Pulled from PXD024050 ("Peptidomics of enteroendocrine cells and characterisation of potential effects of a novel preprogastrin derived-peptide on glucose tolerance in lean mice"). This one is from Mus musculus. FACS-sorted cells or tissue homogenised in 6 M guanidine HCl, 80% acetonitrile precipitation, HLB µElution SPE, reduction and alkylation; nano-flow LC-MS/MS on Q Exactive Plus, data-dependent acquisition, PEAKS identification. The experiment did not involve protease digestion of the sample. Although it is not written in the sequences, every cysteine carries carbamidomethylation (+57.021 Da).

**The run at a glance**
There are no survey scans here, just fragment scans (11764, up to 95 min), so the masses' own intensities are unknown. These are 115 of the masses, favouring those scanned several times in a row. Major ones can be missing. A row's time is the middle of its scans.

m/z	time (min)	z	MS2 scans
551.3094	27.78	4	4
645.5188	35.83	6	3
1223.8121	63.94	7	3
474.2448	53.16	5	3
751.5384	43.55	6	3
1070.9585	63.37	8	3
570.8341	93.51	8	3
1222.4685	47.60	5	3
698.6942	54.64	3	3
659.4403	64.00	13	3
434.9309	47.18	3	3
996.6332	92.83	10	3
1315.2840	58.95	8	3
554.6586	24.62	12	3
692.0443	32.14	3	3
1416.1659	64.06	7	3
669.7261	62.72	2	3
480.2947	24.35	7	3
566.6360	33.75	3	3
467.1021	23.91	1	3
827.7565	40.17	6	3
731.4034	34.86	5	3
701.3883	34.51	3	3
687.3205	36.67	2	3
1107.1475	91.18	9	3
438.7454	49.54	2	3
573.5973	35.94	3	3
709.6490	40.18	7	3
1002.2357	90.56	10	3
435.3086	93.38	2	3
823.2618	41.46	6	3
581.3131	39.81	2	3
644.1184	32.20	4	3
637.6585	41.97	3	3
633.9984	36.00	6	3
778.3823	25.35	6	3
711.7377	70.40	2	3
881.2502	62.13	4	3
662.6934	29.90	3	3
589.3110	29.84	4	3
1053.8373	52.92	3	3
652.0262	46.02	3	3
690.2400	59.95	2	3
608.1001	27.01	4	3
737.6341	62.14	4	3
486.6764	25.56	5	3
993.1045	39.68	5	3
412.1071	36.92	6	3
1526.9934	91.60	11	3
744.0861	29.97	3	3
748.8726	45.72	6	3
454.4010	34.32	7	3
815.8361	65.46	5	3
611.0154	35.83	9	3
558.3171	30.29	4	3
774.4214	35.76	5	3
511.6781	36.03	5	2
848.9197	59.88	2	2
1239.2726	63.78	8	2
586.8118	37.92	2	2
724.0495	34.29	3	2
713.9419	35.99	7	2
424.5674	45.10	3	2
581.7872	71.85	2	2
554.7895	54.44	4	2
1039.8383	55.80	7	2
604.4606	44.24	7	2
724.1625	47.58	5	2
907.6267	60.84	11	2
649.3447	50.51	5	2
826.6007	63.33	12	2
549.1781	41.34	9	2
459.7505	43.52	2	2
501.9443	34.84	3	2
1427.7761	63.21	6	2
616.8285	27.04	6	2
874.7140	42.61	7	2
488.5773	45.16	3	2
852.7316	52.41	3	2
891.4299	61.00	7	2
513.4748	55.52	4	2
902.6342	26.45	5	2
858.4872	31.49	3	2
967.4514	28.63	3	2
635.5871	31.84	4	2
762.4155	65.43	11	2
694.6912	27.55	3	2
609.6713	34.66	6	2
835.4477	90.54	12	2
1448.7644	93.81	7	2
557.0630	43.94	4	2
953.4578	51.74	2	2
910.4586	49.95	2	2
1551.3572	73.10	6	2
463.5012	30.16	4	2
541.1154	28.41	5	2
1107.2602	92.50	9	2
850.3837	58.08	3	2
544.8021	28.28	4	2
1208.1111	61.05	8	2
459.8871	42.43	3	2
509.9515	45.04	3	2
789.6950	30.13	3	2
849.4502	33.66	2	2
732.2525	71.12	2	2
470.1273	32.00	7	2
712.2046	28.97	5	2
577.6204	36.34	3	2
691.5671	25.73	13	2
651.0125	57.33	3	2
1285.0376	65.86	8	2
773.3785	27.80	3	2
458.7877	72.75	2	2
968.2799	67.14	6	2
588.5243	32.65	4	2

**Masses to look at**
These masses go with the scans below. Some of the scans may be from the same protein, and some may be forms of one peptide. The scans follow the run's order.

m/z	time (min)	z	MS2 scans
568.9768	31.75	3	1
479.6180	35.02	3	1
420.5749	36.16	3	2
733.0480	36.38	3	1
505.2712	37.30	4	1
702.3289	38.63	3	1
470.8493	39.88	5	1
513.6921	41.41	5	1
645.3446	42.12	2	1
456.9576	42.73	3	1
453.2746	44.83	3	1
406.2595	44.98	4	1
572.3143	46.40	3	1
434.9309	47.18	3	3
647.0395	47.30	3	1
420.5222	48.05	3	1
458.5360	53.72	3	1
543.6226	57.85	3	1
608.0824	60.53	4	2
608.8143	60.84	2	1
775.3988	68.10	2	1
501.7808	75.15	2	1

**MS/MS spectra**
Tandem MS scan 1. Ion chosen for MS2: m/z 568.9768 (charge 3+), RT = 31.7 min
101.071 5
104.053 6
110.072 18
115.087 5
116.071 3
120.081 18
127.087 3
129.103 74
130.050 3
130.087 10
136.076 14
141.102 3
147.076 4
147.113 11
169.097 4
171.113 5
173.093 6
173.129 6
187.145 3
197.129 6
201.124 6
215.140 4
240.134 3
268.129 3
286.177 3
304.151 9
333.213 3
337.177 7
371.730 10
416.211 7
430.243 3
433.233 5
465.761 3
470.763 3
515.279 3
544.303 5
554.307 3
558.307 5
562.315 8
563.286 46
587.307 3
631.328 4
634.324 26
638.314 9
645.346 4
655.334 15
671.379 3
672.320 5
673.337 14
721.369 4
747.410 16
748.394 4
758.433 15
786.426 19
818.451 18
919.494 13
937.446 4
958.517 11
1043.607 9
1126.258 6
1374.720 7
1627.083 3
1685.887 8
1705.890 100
Ion assignments: 147.113 = y1 +K; 563.286 = y5; 634.324 = y6 +A; 747.410 = y7 +L; 818.451 = y8 +A; 919.494 = y9 +T; 416.211 = b3 +RMQ; 544.303 = b4 +K; 337.177 = b5^2+ +E; 786.426 = b6 +I; 958.517 = b8 +TA; 129.103 = y1-18; 130.087 = y1-17; 655.334 = b5-18; 758.433 = a6; 286.177 = int(ITA); 101.071 = imm Q; 104.053 = imm M
Proposed sequence: RMQKEITALAPSTMK [very high]
From: Actin, cytoplasmic 1 (Actb, P60710) (or a close relative)

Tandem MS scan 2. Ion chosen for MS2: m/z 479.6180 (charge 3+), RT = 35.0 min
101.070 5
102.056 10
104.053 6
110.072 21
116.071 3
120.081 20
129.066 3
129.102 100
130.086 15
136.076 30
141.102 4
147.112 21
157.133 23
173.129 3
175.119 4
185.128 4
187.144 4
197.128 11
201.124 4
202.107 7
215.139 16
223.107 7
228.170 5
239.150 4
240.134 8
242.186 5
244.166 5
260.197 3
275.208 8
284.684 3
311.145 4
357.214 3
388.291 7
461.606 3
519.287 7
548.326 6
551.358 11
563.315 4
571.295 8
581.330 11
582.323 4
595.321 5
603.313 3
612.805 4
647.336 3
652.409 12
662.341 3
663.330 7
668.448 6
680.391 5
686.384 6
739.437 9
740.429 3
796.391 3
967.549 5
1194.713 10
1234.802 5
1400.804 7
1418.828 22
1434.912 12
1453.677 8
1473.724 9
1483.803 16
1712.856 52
Ion assignments: 147.112 = y1 +K; 275.208 = y2 +K; 388.291 = y3 +I; 551.358 = y4 +Y; 652.409 = y5 +T; 739.437 = y6 +S; 967.549 = y8 +EV; 548.326 = y9^2+ +K; 1194.713 = y10 +V; 129.102 = y1-18; 130.086 = y1-17; 581.330 = b5-18; 582.323 = b5-17; 680.391 = b6-18; 102.056 = a1; 215.139 = a2; 357.214 = int(VKE); 136.076 = imm Y
Proposed sequence: EIVKEVSTYIKK [very high]
From: Elongation factor 1-alpha 1 (Eef1a1, P10126)

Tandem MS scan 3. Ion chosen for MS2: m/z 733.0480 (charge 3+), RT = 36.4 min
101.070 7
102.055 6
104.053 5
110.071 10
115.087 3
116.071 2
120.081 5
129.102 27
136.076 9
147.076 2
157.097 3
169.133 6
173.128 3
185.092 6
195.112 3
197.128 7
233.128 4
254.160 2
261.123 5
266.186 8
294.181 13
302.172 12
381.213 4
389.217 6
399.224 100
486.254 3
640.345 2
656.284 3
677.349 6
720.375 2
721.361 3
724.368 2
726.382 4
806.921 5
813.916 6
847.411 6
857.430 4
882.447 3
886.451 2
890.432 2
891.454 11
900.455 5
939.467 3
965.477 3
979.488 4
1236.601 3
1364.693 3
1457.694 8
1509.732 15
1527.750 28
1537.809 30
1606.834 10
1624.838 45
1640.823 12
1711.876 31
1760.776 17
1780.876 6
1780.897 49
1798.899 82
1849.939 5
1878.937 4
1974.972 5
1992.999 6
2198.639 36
Ion assignments: 302.172 = y3 +PVS; 399.224 = y4 +P; 486.254 = y5 +S; 1537.809 = y16; 677.349 = b13^2+; 1527.750 = b15 +SS; 1640.823 = b16 +I; 1711.876 = b17 +A; 1798.899 = b18 +S; 1992.999 = b20 +PP; 381.213 = y4-18; 1509.732 = b15-18; 1780.897 = b18-18; 891.454 = b18-17^2+; 1878.937 = b19-17; 939.467 = b19-18^2+; 1974.972 = b20-18; 147.076 = a2; 157.097 = int(SP-28); 169.133 = int(PV-28); 185.092 = int(SP); 195.112 = int(PP); 197.128 = int(PV); 233.128 = int(PY-28); 254.160 = int(PR); 261.123 = int(PY); 294.181 = int(PPV); 389.217 = int(PYK); 101.070 = imm Q; 136.076 = imm Y
Proposed sequence: SSPYKPRPPQGSASSIASPPVS [high]
From: Lipoma-preferred partner homolog (Lpp, Q8BFW7)

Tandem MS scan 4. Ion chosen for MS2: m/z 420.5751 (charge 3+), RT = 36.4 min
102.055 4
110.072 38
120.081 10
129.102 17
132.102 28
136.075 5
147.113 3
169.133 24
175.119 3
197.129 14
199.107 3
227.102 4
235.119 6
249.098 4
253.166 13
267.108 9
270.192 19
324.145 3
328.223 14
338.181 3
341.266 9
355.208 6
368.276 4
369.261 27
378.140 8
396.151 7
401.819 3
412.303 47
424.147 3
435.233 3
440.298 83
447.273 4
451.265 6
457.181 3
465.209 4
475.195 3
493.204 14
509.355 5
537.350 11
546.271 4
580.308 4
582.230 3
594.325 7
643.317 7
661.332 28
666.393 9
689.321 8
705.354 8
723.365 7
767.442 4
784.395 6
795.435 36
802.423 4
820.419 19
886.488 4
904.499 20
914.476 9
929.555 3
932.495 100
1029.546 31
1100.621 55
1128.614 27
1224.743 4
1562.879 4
Ion assignments: 132.102 = y1 +L; 328.223 = y3 +PV; 594.325 = y5 +EH; 723.365 = y6 +E; 820.419 = y7 +P; 270.192 = b2 +LR; 369.261 = b3 +V; 440.298 = b4 +A; 537.350 = b5 +P; 666.393 = b6 +E; 795.435 = b7 +E; 932.495 = b8 +H; 1029.546 = b9 +P; 1128.614 = b10 +V; 447.273 = y4-18; 705.354 = y6-18; 253.166 = b2-17; 914.476 = b8-18; 341.266 = a3; 412.303 = a4; 509.355 = a5; 767.442 = a7; 904.499 = a8; 1100.621 = a10; 169.133 = int(PV-28); 197.129 = int(PV); 199.107 = int(PE-28); 227.102 = int(PE); 235.119 = int(HP); 249.098 = int(EH-18); 267.108 = int(EH); 378.140 = int(EEH-18); 396.151 = int(EEH); 493.204 = int(PEEH); 689.321 = int(PEEHPV); 102.055 = imm E; 110.072 = imm H
Proposed sequence: LRVAPEEHPVL [very high]
From: Actin, cytoplasmic 1 (Actb, P60710) (or a close relative)

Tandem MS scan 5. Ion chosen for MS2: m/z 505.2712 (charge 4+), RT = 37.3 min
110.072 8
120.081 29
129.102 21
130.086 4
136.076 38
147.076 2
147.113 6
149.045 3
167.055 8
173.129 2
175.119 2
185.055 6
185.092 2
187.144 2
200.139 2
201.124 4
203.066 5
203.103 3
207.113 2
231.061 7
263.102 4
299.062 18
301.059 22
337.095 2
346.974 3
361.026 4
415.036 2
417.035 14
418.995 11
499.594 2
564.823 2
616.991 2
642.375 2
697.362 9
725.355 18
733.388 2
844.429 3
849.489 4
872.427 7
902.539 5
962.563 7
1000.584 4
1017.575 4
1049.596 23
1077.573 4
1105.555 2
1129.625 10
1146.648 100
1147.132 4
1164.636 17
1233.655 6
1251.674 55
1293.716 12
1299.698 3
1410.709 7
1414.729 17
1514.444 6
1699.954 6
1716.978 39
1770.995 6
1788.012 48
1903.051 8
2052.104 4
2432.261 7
Ion assignments: 147.076 = y1 +Q; 962.563 = y8; 1049.596 = y9 +S; 1146.648 = y10 +P; 1293.716 = y11 +F; 1716.978 = y15; 1788.012 = y16 +A; 1903.051 = y17 +D; 231.061 = b2 +DD; 725.355 = b7; 872.427 = b8 +F; 733.388 = y6-17; 1129.625 = y10-17; 564.823 = y10-18^2+; 1699.954 = y15-17; 1770.995 = y16-17; 203.066 = a2; 697.362 = a7; 844.429 = a8; 173.129 = int(SI-28); 185.092 = int(PS); 201.124 = int(SI); 110.072 = imm H; 120.081 = imm F
Proposed sequence: DDAPRAVFPSIVGRPRHQ [very high]
From: Actin, cytoplasmic 1 (Actb, P60710) (or a close relative)

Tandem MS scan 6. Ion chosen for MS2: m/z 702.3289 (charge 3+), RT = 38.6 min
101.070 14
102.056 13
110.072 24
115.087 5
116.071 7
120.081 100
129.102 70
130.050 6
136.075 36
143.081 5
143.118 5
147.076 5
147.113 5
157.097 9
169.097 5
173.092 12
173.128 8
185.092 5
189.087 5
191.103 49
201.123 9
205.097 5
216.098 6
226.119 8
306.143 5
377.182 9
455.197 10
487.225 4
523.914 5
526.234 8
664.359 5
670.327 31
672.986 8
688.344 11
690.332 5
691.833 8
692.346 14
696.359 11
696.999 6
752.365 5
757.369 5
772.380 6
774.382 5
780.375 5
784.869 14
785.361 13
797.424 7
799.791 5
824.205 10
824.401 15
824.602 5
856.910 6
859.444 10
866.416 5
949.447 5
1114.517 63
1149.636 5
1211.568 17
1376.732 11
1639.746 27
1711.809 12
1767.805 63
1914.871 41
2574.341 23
Ion assignments: 191.103 = y2 +TA; 670.327 = b7; 757.369 = b8 +S; 1114.517 = b11 +KND; 1211.568 = b12 +P; 784.869 = b15^2+ +PME; 1639.746 = b16 +A; 1767.805 = b18 +AG; 1914.871 = b19 +F; 173.092 = y2-18; 377.182 = y4-18; 115.087 = int(AA-28); 143.081 = int(AA); 205.097 = int(GF); 306.143 = int(GFT); 455.197 = int(PPME); 526.234 = int(PPMEA); 102.056 = imm E; 120.081 = imm F
Proposed sequence: RGNVAGDSKNDPPMEAAGFTA [high]
From: Elongation factor 1-alpha 1 (Eef1a1, P10126)

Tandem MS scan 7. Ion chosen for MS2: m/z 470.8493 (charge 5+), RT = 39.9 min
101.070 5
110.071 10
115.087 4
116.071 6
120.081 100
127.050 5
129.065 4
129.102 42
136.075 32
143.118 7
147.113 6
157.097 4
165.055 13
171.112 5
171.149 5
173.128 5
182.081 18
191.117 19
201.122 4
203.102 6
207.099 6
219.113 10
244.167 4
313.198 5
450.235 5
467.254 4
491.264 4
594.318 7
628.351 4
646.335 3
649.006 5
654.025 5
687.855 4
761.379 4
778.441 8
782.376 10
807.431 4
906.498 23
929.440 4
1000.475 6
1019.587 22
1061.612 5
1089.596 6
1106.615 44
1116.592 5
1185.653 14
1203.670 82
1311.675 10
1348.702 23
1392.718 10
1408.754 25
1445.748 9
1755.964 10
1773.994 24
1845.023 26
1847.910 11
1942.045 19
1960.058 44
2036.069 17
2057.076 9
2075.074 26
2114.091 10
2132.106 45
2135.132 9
Ion assignments: 807.431 = y7; 906.498 = y8 +V; 1019.587 = y9 +I; 1106.615 = y10 +S; 1203.670 = y11 +P; 1773.994 = y16; 1845.023 = y17 +A; 1960.058 = y18 +D; 654.025 = y18^3+; 2075.074 = y19 +D; 2132.106 = y20 +G; 219.113 = b2 +FA; 1000.475 = b10; 1089.596 = y10-17; 1185.653 = y11-18; 1755.964 = y16-18; 1942.045 = y18-18; 2057.076 = y19-18; 2114.091 = y20-18; 191.117 = a2; 129.065 = int(AG); 129.102 = int(VG-28); 143.118 = int(AV-28); 157.097 = int(VG); 171.112 = int(AV); 173.128 = int(SI-28); 201.122 = int(SI); 313.198 = int(VGR); 101.070 = imm Q; 110.071 = imm H; 120.081 = imm F
Proposed sequence: FAGDDAPRAVFPSIVGRPRHQG [very high]
From: Actin, cytoplasmic 1 (Actb, P60710) (or a close relative)

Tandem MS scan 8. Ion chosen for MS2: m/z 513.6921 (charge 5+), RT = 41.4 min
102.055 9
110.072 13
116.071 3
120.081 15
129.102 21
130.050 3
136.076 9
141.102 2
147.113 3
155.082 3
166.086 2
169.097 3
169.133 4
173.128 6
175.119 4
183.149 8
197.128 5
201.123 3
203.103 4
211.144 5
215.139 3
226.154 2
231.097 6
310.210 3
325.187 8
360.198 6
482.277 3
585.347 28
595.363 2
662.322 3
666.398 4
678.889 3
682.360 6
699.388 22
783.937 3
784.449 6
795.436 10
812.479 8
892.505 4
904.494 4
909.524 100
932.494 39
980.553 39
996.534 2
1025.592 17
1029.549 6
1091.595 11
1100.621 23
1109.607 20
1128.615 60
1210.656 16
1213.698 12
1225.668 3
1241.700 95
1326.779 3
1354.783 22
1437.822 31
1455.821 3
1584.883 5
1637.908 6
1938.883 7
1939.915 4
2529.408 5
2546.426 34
Relative to scan 4, this peptide measures about 1304.72 Da heavier. Recurring here: scan 4's b6, b7, b8, b9 and b10.
Ion assignments: 175.119 = y1 +R; 360.198 = y3 +AN; 585.347 = y5 +PK; 699.388 = y6 +N; 812.479 = y7 +L; 909.524 = y8 +P; 980.553 = y9 +A; 1109.607 = y10 +E; 1210.656 = y11 +T; 666.398 = b6; 795.436 = b7 +E; 932.494 = b8 +H; 1029.549 = b9 +P; 1128.615 = b10 +V; 1241.700 = b11 +L; 1354.783 = b12 +L; 1455.821 = b13 +T; 1584.883 = b14 +E; 682.360 = y6-17; 892.505 = y8-17; 482.277 = y9-17^2+; 1091.595 = y10-18; 325.187 = b6-17^2+; 1437.822 = b13-18; 783.937 = b14-18^2+; 1637.908 = b15-18; 904.494 = a8; 1100.621 = a10; 1213.698 = a11; 141.102 = int(AP-28); 169.097 = int(AP); 169.133 = int(PV-28); 183.149 = int(PL-28); 197.128 = int(PV); 203.103 = int(TE-28); 211.144 = int(PL); 215.139 = int(LT); 226.154 = int(PK); 231.097 = int(TE); 310.210 = int(PVL); 102.055 = imm E; 110.072 = imm H
Proposed sequence: LRVAPEEHPVLLTEAPLNPKANR [very high]
From: Actin, cytoplasmic 1 (Actb, P60710) (or a close relative)

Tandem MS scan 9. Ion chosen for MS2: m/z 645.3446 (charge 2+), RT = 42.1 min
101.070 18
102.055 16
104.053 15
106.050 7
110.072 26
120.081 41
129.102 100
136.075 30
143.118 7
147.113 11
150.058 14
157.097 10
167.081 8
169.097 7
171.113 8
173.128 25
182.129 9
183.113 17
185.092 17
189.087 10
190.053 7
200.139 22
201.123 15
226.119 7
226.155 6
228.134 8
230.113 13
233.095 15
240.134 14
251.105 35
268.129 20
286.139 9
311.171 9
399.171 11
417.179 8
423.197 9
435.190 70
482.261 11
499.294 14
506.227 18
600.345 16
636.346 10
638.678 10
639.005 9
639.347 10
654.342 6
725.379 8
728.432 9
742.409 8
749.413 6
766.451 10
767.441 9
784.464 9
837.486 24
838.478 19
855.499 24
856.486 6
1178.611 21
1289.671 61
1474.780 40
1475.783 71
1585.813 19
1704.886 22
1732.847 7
Ion assignments: 150.058 = y1 +M; 251.105 = y2 +T; 435.190 = y4 +PS; 506.227 = y5 +A; 499.294 = b4; 600.345 = b5 +T; 784.464 = b7 +AL; 855.499 = b8 +A; 233.095 = y2-18; 417.179 = y4-18; 240.134 = b2-17; 482.261 = b4-17; 654.342 = b6-17; 766.451 = b7-18; 767.441 = b7-17; 837.486 = b8-18; 838.478 = b8-17; 101.070 = a1; 636.346 = precursor-18^2+; 1289.671 = precursor; 268.129 = int(PST-18); 286.139 = int(PST); 102.055 = imm E; 104.053 = imm M
Proposed sequence: QKEITALAPSTM [very high]
From: Actin, cytoplasmic 1 (Actb, P60710) (or a close relative)

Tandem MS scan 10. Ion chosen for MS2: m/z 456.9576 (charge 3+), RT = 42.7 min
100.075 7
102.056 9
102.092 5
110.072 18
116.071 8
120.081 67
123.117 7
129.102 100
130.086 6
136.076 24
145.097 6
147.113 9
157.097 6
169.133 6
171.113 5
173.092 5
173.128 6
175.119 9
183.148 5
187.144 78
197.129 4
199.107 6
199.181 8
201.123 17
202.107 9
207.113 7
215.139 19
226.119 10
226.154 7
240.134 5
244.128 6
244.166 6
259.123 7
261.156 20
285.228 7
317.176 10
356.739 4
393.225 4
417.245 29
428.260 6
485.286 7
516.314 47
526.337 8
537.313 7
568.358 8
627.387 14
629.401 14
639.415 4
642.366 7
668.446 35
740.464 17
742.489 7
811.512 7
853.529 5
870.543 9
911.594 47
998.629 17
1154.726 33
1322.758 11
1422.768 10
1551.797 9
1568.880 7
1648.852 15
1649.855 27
Ion assignments: 147.113 = y1 +K; 261.156 = y2 +N; 417.245 = y4 +GV; 516.314 = y5 +V; 629.401 = y6 +I; 742.489 = y7 +L; 870.543 = y8 +Q; 998.629 = y9 +K; 1154.726 = y11 +GV; 215.139 = b2 +TL; 627.387 = b6; 740.464 = b7 +L; 129.102 = y1-18; 130.086 = y1-17; 244.128 = y2-17; 197.129 = b2-18; 187.144 = a2; 244.166 = a3
Proposed sequence: TLGVKQLIVGVNK [very high]
From: Elongation factor 1-alpha 1 (Eef1a1, P10126) (or a close relative)

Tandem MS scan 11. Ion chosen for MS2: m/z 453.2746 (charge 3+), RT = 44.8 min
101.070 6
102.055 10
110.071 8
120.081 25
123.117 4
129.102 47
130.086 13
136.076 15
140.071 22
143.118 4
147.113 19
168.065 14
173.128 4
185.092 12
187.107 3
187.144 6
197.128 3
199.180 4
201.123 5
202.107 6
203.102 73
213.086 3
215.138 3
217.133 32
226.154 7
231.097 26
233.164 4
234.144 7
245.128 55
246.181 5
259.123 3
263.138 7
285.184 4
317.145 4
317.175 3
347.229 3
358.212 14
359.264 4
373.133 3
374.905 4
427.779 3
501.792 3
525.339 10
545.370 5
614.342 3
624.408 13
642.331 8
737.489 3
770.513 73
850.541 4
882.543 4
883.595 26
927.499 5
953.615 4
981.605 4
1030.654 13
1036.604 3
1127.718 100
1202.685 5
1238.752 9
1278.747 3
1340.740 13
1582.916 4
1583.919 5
Ion assignments: 147.113 = y1 +K; 246.181 = y2 +V; 359.264 = y3 +L; 545.370 = y5 +SV; 770.513 = y7 +PK; 883.595 = y8 +L; 1127.718 = y10 +PF; 231.097 = b2 +TE; 129.102 = y1-18; 130.086 = y1-17; 1238.752 = y11-18; 213.086 = b2-18; 203.102 = a2; 187.107 = int(SV); 217.133 = int(PF-28); 226.154 = int(PK); 245.128 = int(PF); 358.212 = int(PFL); 525.339 = int(PKSVL); 624.408 = int(PKSVLV); 102.055 = imm E; 120.081 = imm F
Proposed sequence: TEPFLPKSVLVK [very high]
From: UDP-galactose translocator (Slc35a2, Q9R0M8)

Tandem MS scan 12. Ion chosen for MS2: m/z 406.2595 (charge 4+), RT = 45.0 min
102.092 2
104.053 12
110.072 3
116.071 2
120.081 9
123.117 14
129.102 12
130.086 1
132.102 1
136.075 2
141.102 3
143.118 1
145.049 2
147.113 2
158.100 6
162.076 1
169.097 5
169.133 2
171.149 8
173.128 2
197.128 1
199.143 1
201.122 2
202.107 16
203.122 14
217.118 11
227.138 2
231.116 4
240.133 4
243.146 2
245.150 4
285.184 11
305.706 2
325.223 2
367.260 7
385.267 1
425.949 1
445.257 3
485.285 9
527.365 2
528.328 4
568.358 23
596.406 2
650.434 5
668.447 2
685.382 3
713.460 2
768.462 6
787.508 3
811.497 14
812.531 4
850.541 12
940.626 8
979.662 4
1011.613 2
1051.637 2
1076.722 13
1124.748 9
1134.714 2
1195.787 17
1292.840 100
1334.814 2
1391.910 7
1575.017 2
Ion assignments: 217.118 = y2 +PT; 713.460 = y6; 812.531 = y7 +V; 940.626 = y8 +K; 527.365 = y9^2+ +L; 1124.748 = y10 +A; 1195.787 = y11 +A; 1292.840 = y12 +P; 1391.910 = y13 +V; 231.116 = b2 +MV; 203.122 = a2; 141.102 = int(PA-28); 169.097 = int(PA); 169.133 = int(VP-28); 171.149 = int(VV-28); 197.128 = int(VP); 199.143 = int(VV); 240.133 = int(PAA); 104.053 = imm M
Proposed sequence: MVVPAALKVVRLKPT [very high]
From: Large ribosomal subunit protein uL13 (Rpl13a, P19253)

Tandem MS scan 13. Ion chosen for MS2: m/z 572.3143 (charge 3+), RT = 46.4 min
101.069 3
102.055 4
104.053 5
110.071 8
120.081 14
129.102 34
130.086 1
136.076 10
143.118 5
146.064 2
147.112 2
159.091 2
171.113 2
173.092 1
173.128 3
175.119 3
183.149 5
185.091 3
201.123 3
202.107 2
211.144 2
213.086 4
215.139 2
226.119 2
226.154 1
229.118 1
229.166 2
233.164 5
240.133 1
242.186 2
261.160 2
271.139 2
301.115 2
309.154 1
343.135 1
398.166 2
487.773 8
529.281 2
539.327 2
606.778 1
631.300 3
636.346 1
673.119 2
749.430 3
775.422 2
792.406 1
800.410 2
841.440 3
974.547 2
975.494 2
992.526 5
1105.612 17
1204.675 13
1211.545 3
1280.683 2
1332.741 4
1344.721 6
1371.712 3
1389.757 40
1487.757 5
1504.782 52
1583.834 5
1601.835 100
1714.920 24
Ion assignments: 175.119 = y1 +R; 992.526 = y8; 1105.612 = y9 +I; 1204.675 = y10 +V; 1332.741 = y11 +Q; 1389.757 = y12 +G; 1504.782 = y13 +D; 1601.835 = y14 +P; 211.144 = b2 +LP; 975.494 = y8-17; 1487.757 = y13-17; 1583.834 = y14-18; 183.149 = a2; 1714.920 = precursor; 143.118 = int(IG-28); 171.113 = int(IG); 185.091 = int(PD-28); 213.086 = int(PD); 215.139 = int(IT); 301.115 = int(DGQ); 398.166 = int(PDGQ); 101.069 = imm Q; 102.055 = imm E; 120.081 = imm F
Proposed sequence: LPDGQVITIGNERFR [very high]
From: Actin, cytoplasmic 1 (Actb, P60710) (or a close relative)

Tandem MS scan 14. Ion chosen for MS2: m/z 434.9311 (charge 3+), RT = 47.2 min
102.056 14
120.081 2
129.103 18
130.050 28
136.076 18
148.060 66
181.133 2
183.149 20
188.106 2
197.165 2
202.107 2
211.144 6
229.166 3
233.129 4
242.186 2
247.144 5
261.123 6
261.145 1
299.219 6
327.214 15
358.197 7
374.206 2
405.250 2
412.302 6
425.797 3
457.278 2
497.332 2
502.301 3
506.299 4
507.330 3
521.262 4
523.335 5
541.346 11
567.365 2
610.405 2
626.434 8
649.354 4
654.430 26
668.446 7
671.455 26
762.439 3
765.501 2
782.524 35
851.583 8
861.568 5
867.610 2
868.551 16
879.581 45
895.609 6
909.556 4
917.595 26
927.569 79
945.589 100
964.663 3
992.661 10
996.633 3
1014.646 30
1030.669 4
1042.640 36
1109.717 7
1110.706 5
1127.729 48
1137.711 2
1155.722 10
Ion assignments: 148.060 = y1 +E; 261.145 = y2 +I; 358.197 = y3 +P; 521.262 = y4 +Y; 649.354 = y5 +K; 762.439 = y6 +L; 327.214 = b3 +RGI; 541.346 = b5 +LT; 654.430 = b6 +L; 782.524 = b7 +K; 945.589 = b8 +Y; 1042.640 = b9 +P; 1155.722 = b10 +I; 130.050 = y1-18; 523.335 = b5-18; 765.501 = b7-17; 927.569 = b8-18; 1137.711 = b10-18; 299.219 = a3; 626.434 = a6; 917.595 = a8; 1014.646 = a9; 1127.729 = a10; 183.149 = int(PI-28); 211.144 = int(PI); 233.129 = int(YP-28); 242.186 = int(LK); 261.123 = int(YP); 374.206 = int(YPI); 405.250 = int(LKY); 502.301 = int(LKYP); 506.299 = int(TLKY); 102.056 = imm E; 136.076 = imm Y
Proposed sequence: RGILTLKYPIE [very high]
From: Actin, cytoplasmic 1 (Actb, P60710) (or a close relative)

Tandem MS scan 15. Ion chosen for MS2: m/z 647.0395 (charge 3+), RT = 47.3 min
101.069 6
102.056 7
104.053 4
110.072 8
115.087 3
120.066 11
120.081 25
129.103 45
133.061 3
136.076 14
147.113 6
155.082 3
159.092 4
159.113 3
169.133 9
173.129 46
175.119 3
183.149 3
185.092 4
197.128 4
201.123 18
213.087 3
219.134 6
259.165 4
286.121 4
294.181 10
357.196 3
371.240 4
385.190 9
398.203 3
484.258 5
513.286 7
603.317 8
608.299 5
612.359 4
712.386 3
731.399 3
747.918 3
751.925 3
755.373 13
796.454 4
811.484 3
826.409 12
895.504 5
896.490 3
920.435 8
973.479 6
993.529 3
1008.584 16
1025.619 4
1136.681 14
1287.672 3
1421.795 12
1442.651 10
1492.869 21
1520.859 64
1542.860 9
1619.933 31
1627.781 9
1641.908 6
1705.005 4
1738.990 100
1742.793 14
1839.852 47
Ion assignments: 120.066 = y1 +T; 219.134 = y2 +V; 603.317 = y6; 731.399 = y7 +K; 1542.860 = y15; 1641.908 = y16 +V; 1738.990 = y17 +P; 201.123 = b2 +TV; 102.056 = y1-18; 173.129 = a2; 286.121 = int(PGM); 385.190 = int(PGMV); 484.258 = int(PGMVV); 104.053 = imm M
Proposed sequence: TVPVGRVETGVLKPGMVVT [high]
From: Elongation factor 1-alpha 1 (Eef1a1, P10126)

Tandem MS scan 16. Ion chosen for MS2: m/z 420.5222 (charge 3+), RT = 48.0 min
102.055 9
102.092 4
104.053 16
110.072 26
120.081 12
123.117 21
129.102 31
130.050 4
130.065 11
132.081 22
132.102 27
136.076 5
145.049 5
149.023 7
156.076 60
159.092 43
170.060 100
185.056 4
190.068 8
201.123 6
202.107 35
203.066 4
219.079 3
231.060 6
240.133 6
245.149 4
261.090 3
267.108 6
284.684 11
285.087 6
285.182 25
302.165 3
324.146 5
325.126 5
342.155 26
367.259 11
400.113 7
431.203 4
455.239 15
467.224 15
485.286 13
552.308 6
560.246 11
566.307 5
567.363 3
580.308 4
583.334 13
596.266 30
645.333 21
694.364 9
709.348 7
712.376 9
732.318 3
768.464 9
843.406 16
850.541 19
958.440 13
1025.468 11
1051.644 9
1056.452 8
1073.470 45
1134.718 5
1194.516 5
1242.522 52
Ion assignments: 156.076 = y1 +H; 342.155 = y2 +W; 455.239 = y3 +I; 583.334 = y4 +K; 712.376 = y5 +E; 958.440 = y7 +DM; 1073.470 = y8 +D; 324.146 = y2-18; 566.307 = y4-17; 694.364 = y5-18; 1056.452 = y8-17; 102.055 = imm E; 104.053 = imm M; 110.072 = imm H; 159.092 = imm W
Proposed sequence: WDDMEKIWH [very high]
From: Actin, cytoplasmic 1 (Actb, P60710) (or a close relative)

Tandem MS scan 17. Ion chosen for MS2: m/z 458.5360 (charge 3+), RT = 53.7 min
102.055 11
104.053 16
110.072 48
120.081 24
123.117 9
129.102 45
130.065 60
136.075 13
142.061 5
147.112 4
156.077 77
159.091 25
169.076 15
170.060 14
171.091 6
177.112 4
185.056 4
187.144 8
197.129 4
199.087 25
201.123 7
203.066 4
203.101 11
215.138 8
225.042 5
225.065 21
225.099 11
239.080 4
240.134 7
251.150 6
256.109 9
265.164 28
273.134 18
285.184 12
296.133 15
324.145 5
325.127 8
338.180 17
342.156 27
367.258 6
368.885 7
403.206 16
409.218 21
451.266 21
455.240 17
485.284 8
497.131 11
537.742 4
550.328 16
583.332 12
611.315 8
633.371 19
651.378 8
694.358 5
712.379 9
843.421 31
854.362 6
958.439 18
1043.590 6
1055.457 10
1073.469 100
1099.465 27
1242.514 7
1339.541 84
Against scan 16, this peptide measures about 114.04 Da heavier. Recurring here: scan 16's y1, y2, y3, y4, y5, y7 and y8.
Ion assignments: 156.077 = y1 +H; 342.156 = y2 +W; 455.240 = y3 +I; 583.332 = y4 +K; 712.379 = y5 +E; 843.421 = y6 +M; 958.439 = y7 +D; 1073.469 = y8 +D; 324.145 = y2-18; 694.358 = y5-18; 1055.457 = y8-18; 1242.514 = y9-17; 273.134 = a2; 102.055 = imm E; 104.053 = imm M; 110.072 = imm H; 159.091 = imm W
Proposed sequence: NWDDMEKIWH [very high]
From: Actin, cytoplasmic 1 (Actb, P60710) (or a close relative)

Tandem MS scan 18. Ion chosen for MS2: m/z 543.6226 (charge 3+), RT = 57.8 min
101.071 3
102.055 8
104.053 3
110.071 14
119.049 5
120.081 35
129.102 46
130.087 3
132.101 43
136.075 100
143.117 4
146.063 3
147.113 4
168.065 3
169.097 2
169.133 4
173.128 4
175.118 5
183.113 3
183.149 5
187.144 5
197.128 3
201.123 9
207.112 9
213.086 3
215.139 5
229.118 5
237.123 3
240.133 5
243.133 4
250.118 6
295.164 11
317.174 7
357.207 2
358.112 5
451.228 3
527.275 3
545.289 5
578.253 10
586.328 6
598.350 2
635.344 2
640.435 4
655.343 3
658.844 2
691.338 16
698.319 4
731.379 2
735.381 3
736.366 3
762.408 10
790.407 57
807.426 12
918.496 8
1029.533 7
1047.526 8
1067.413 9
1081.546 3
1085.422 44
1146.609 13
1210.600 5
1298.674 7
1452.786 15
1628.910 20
Ion assignments: 132.101 = y1 +I; 295.164 = y2 +Y; 655.343 = y11^2+; 578.253 = b4; 691.338 = b5 +I; 790.407 = b6 +V; 918.496 = b7 +K; 1047.526 = b8 +E; 1146.609 = b9 +V; 1029.533 = b8-18; 658.844 = b11-18^2+; 762.408 = a6; 201.123 = int(EV-28); 215.139 = int(EI-28); 229.118 = int(EV); 243.133 = int(EI); 102.055 = imm E; 136.075 = imm Y
Proposed sequence: RYEEIVKEVSTYI [very high]
From: Elongation factor 1-alpha 1 (Eef1a1, P10126)

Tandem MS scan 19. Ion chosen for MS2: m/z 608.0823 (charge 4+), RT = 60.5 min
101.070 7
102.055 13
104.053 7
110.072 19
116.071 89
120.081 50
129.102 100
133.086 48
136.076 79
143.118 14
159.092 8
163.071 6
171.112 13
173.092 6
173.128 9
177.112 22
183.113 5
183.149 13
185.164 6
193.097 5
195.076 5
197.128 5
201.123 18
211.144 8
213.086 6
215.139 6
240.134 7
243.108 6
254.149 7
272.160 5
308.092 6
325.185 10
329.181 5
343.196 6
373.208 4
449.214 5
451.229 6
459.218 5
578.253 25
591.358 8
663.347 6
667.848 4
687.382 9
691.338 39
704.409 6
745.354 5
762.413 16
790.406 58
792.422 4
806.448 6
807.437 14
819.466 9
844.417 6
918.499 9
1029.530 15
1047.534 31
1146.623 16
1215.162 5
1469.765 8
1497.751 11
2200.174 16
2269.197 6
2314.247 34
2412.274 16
Against scan 18, this peptide measures about 800.45 Da heavier. Shared peaks include scan 18's b4, b5, b6, b7, b8 and b9.
Ion assignments: 116.071 = y1 +P; 819.466 = y7; 449.214 = b3 +RYE; 578.253 = b4 +E; 691.338 = b5 +I; 790.406 = b6 +V; 918.499 = b7 +K; 1047.534 = b8 +E; 1146.623 = b9 +V; 667.848 = b11^2+ +ST; 1497.751 = b12 +Y; 2200.174 = b18; 2314.247 = b19 +N; 213.086 = y2-17; 1029.530 = b8-18; 663.347 = a5; 762.413 = a6; 1469.765 = a12; 143.118 = int(IG-28); 171.112 = int(IG); 102.055 = imm E; 136.076 = imm Y
Proposed sequence: RYEEIVKEVSTYIKKIGYNP [very high]
From: Elongation factor 1-alpha 1 (Eef1a1, P10126)

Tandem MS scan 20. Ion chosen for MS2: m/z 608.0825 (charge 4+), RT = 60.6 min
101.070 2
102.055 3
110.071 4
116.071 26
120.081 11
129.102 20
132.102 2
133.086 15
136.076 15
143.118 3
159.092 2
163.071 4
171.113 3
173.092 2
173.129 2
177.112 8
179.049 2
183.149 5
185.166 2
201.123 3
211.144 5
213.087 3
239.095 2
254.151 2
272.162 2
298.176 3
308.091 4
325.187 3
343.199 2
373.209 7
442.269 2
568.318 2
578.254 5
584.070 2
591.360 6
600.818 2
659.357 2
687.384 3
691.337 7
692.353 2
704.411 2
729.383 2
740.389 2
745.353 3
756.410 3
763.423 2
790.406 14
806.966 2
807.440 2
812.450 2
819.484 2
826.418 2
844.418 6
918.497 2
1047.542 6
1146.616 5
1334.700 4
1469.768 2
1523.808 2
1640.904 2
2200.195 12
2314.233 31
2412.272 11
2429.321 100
Same precursor as scan 19 and at about the same time. Shared peaks include scan 19's b6, b7, b8, b9, b18, b19, y1 and y7.
Ion assignments: 116.071 = y1 +P; 819.484 = y7; 756.410 = y13^2+; 578.254 = b4; 691.337 = b5 +I; 790.406 = b6 +V; 918.497 = b7 +K; 1047.542 = b8 +E; 1146.616 = b9 +V; 1334.700 = b11 +ST; 2200.195 = b18; 2314.233 = b19 +N; 213.087 = y2-17; 740.389 = b12-18^2+; 102.055 = imm E; 136.076 = imm Y
Proposed sequence: RYEEIVKEVSTYIKKIGYNP [very high]
From: Elongation factor 1-alpha 1 (Eef1a1, P10126)

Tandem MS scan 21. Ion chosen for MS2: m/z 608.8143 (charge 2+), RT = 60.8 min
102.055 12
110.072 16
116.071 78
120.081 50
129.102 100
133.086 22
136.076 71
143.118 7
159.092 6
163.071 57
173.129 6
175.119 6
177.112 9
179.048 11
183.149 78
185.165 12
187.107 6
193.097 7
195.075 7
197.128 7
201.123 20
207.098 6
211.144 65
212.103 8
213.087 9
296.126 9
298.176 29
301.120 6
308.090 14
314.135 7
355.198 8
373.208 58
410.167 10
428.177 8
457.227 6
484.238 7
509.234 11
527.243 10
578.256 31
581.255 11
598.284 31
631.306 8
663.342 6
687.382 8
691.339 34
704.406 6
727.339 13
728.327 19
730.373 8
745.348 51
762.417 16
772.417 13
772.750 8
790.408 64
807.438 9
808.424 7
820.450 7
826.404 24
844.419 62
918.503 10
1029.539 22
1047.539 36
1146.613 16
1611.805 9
Ion assignments: 163.071 = y2 +SG; 373.208 = y4 +PI; 212.103 = b2 +NP; 428.177 = b4 +DT; 527.243 = b5 +V; 598.284 = b6 +A; 745.348 = b7 +F; 844.419 = b8 +V; 355.198 = y4-18; 195.075 = b2-17; 410.167 = b4-18; 509.234 = b5-18; 581.255 = b6-17; 727.339 = b7-18; 728.327 = b7-17; 826.404 = b8-18; 296.126 = int(PDT-18); 298.176 = int(PIS); 314.135 = int(PDT); 484.238 = int(PDTVA); 631.306 = int(PDTVAF); 120.081 = imm F
Proposed sequence: NPDTVAFVPISG [very high]
From: Elongation factor 1-alpha 1 (Eef1a1, P10126)

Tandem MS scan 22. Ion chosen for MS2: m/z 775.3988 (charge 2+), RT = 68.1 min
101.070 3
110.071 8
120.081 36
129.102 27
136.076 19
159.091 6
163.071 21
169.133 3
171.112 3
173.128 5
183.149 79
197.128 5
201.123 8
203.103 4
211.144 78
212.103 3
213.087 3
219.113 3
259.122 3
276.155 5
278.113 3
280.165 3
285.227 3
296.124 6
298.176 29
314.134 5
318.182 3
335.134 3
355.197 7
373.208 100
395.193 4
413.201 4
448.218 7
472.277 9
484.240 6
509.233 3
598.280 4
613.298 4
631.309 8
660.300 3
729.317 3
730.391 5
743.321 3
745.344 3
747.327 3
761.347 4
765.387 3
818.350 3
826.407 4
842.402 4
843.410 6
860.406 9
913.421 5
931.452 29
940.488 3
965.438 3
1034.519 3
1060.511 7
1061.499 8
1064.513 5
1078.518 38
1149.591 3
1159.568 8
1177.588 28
Against scan 21, this peptide measures about 333.17 Da heavier. Shared peaks include that scan's y2 and y4. Moved by the same mass: scan 21's b4 to 761.347 (b7 here), b5 to 860.406 (b8 here), b6 to 931.452 (b9 here), b7 to 1078.518 (b10 here), b8 to 1177.588 (b11 here).
Ion assignments: 163.071 = y2 +SG; 276.155 = y3 +I; 373.208 = y4 +P; 472.277 = y5 +V; 171.112 = b2 +IG; 448.218 = b4 +YN; 660.300 = b6 +PD; 761.347 = b7 +T; 860.406 = b8 +V; 931.452 = b9 +A; 1078.518 = b10 +F; 1177.588 = b11 +V; 355.197 = y4-18; 842.402 = b8-18; 1060.511 = b10-18; 1061.499 = b10-17; 1159.568 = b11-18; 1149.591 = a11; 169.133 = int(VP-28); 173.128 = int(TV-28); 183.149 = int(PI-28); 197.128 = int(VP); 201.123 = int(TV); 211.144 = int(PI); 212.103 = int(NP); 213.087 = int(PD); 219.113 = int(AF); 278.113 = int(YN); 280.165 = int(PIS-18); 296.124 = int(PDT-18); 298.176 = int(PIS); 314.134 = int(PDT); 318.182 = int(VAF); 335.134 = int(GYN); 413.201 = int(PDTV); 484.240 = int(PDTVA); 631.309 = int(PDTVAF); 120.081 = imm F; 136.076 = imm Y
Proposed sequence: IGYNPDTVAFVPISG [very high]
From: Elongation factor 1-alpha 1 (Eef1a1, P10126)

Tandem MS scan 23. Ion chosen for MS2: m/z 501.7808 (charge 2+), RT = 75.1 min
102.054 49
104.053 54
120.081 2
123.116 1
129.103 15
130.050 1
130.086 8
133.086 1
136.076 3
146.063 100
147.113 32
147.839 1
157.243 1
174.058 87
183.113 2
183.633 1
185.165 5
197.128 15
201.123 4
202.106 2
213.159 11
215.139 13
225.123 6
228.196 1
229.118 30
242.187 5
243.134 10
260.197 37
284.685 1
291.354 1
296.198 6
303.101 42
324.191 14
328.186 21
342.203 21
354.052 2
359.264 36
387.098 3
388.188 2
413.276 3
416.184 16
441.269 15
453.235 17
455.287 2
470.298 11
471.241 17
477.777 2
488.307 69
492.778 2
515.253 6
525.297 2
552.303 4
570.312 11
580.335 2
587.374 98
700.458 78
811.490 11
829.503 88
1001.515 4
Ion assignments: 147.113 = y1 +K; 260.197 = y2 +L; 359.264 = y3 +V; 488.307 = y4 +E; 587.374 = y5 +V; 700.458 = y6 +L; 829.503 = y7 +E; 174.058 = b1 +[Acetyl]-M; 303.101 = b2 +E; 416.184 = b3 +L; 515.253 = b4 +V; 129.103 = y1-18; 130.086 = y1-17; 242.187 = y2-18; 470.298 = y4-18; 811.490 = y7-18; 146.063 = a1; 388.188 = a3; 492.778 = precursor-18^2+; 185.165 = int(LV-28); 201.123 = int(VE-28); 213.159 = int(LV); 215.139 = int(EL-28); 225.123 = int(EL-18); 229.118 = int(VE); 243.134 = int(EL); 324.191 = int(ELV-18); 328.186 = int(VEV); 342.203 = int(ELV); 441.269 = int(LVEV); 471.241 = int(ELVE); 102.054 = imm E; 104.053 = imm M
Proposed sequence: [Acetyl]-MELVEVLK [very high]
From: NADH dehydrogenase [ubiquinone] 1 alpha subcomplex subunit 12 (Ndufa12, Q7TMF3)

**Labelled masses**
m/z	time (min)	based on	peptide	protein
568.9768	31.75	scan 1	RMQKEITALAPSTMK	Actb (or a close relative)
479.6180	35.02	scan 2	EIVKEVSTYIKK	Eef1a1
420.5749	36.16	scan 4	LRVAPEEHPVL	Actb (or a close relative)
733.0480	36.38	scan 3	SSPYKPRPPQGSASSIASPPVS	Lpp
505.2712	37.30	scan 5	DDAPRAVFPSIVGRPRHQ	Actb (or a close relative)
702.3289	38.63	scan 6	RGNVAGDSKNDPPMEAAGFTA	Eef1a1
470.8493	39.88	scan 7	FAGDDAPRAVFPSIVGRPRHQG	Actb (or a close relative)
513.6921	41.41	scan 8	LRVAPEEHPVLLTEAPLNPKANR	Actb (or a close relative)
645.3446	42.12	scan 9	QKEITALAPSTM	Actb (or a close relative)
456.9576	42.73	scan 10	TLGVKQLIVGVNK	Eef1a1 (or a close relative)
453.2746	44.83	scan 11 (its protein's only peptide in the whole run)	TEPFLPKSVLVK	Slc35a2 (rests on one peptide)
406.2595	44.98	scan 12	MVVPAALKVVRLKPT	Rpl13a
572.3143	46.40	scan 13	LPDGQVITIGNERFR	Actb (or a close relative)
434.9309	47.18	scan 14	RGILTLKYPIE	Actb (or a close relative)
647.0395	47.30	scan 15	TVPVGRVETGVLKPGMVVT	Eef1a1
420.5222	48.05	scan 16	WDDMEKIWH	Actb (or a close relative)
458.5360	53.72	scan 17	NWDDMEKIWH	Actb (or a close relative)
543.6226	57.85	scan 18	RYEEIVKEVSTYI	Eef1a1
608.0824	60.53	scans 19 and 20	RYEEIVKEVSTYIKKIGYNP	Eef1a1
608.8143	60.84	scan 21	NPDTVAFVPISG	Eef1a1
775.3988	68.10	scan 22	IGYNPDTVAFVPISG	Eef1a1
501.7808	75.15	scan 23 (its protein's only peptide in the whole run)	[Acetyl]-MELVEVLK	Ndufa12 (rests on one peptide)

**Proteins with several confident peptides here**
- Scans 1, 4, 5, 7, 8, 9, 13, 14, 16 and 17: 10 peptides of Actin, cytoplasmic 1 (Actb, P60710). These scans cover residues 21-42, 62-72, 78-87, 94-116, 242-256 and 312-326 of its 375 residues. Each could also come from a close relative.
- Scans 2, 6, 10, 15, 18, 19, 20, 21 and 22: 8 peptides of Elongation factor 1-alpha 1 (Eef1a1, P10126). These scans cover residues 142-154, 166-195, 261-279 and 322-342 of its 462 residues. 1 of the peptides could also come from a close relative.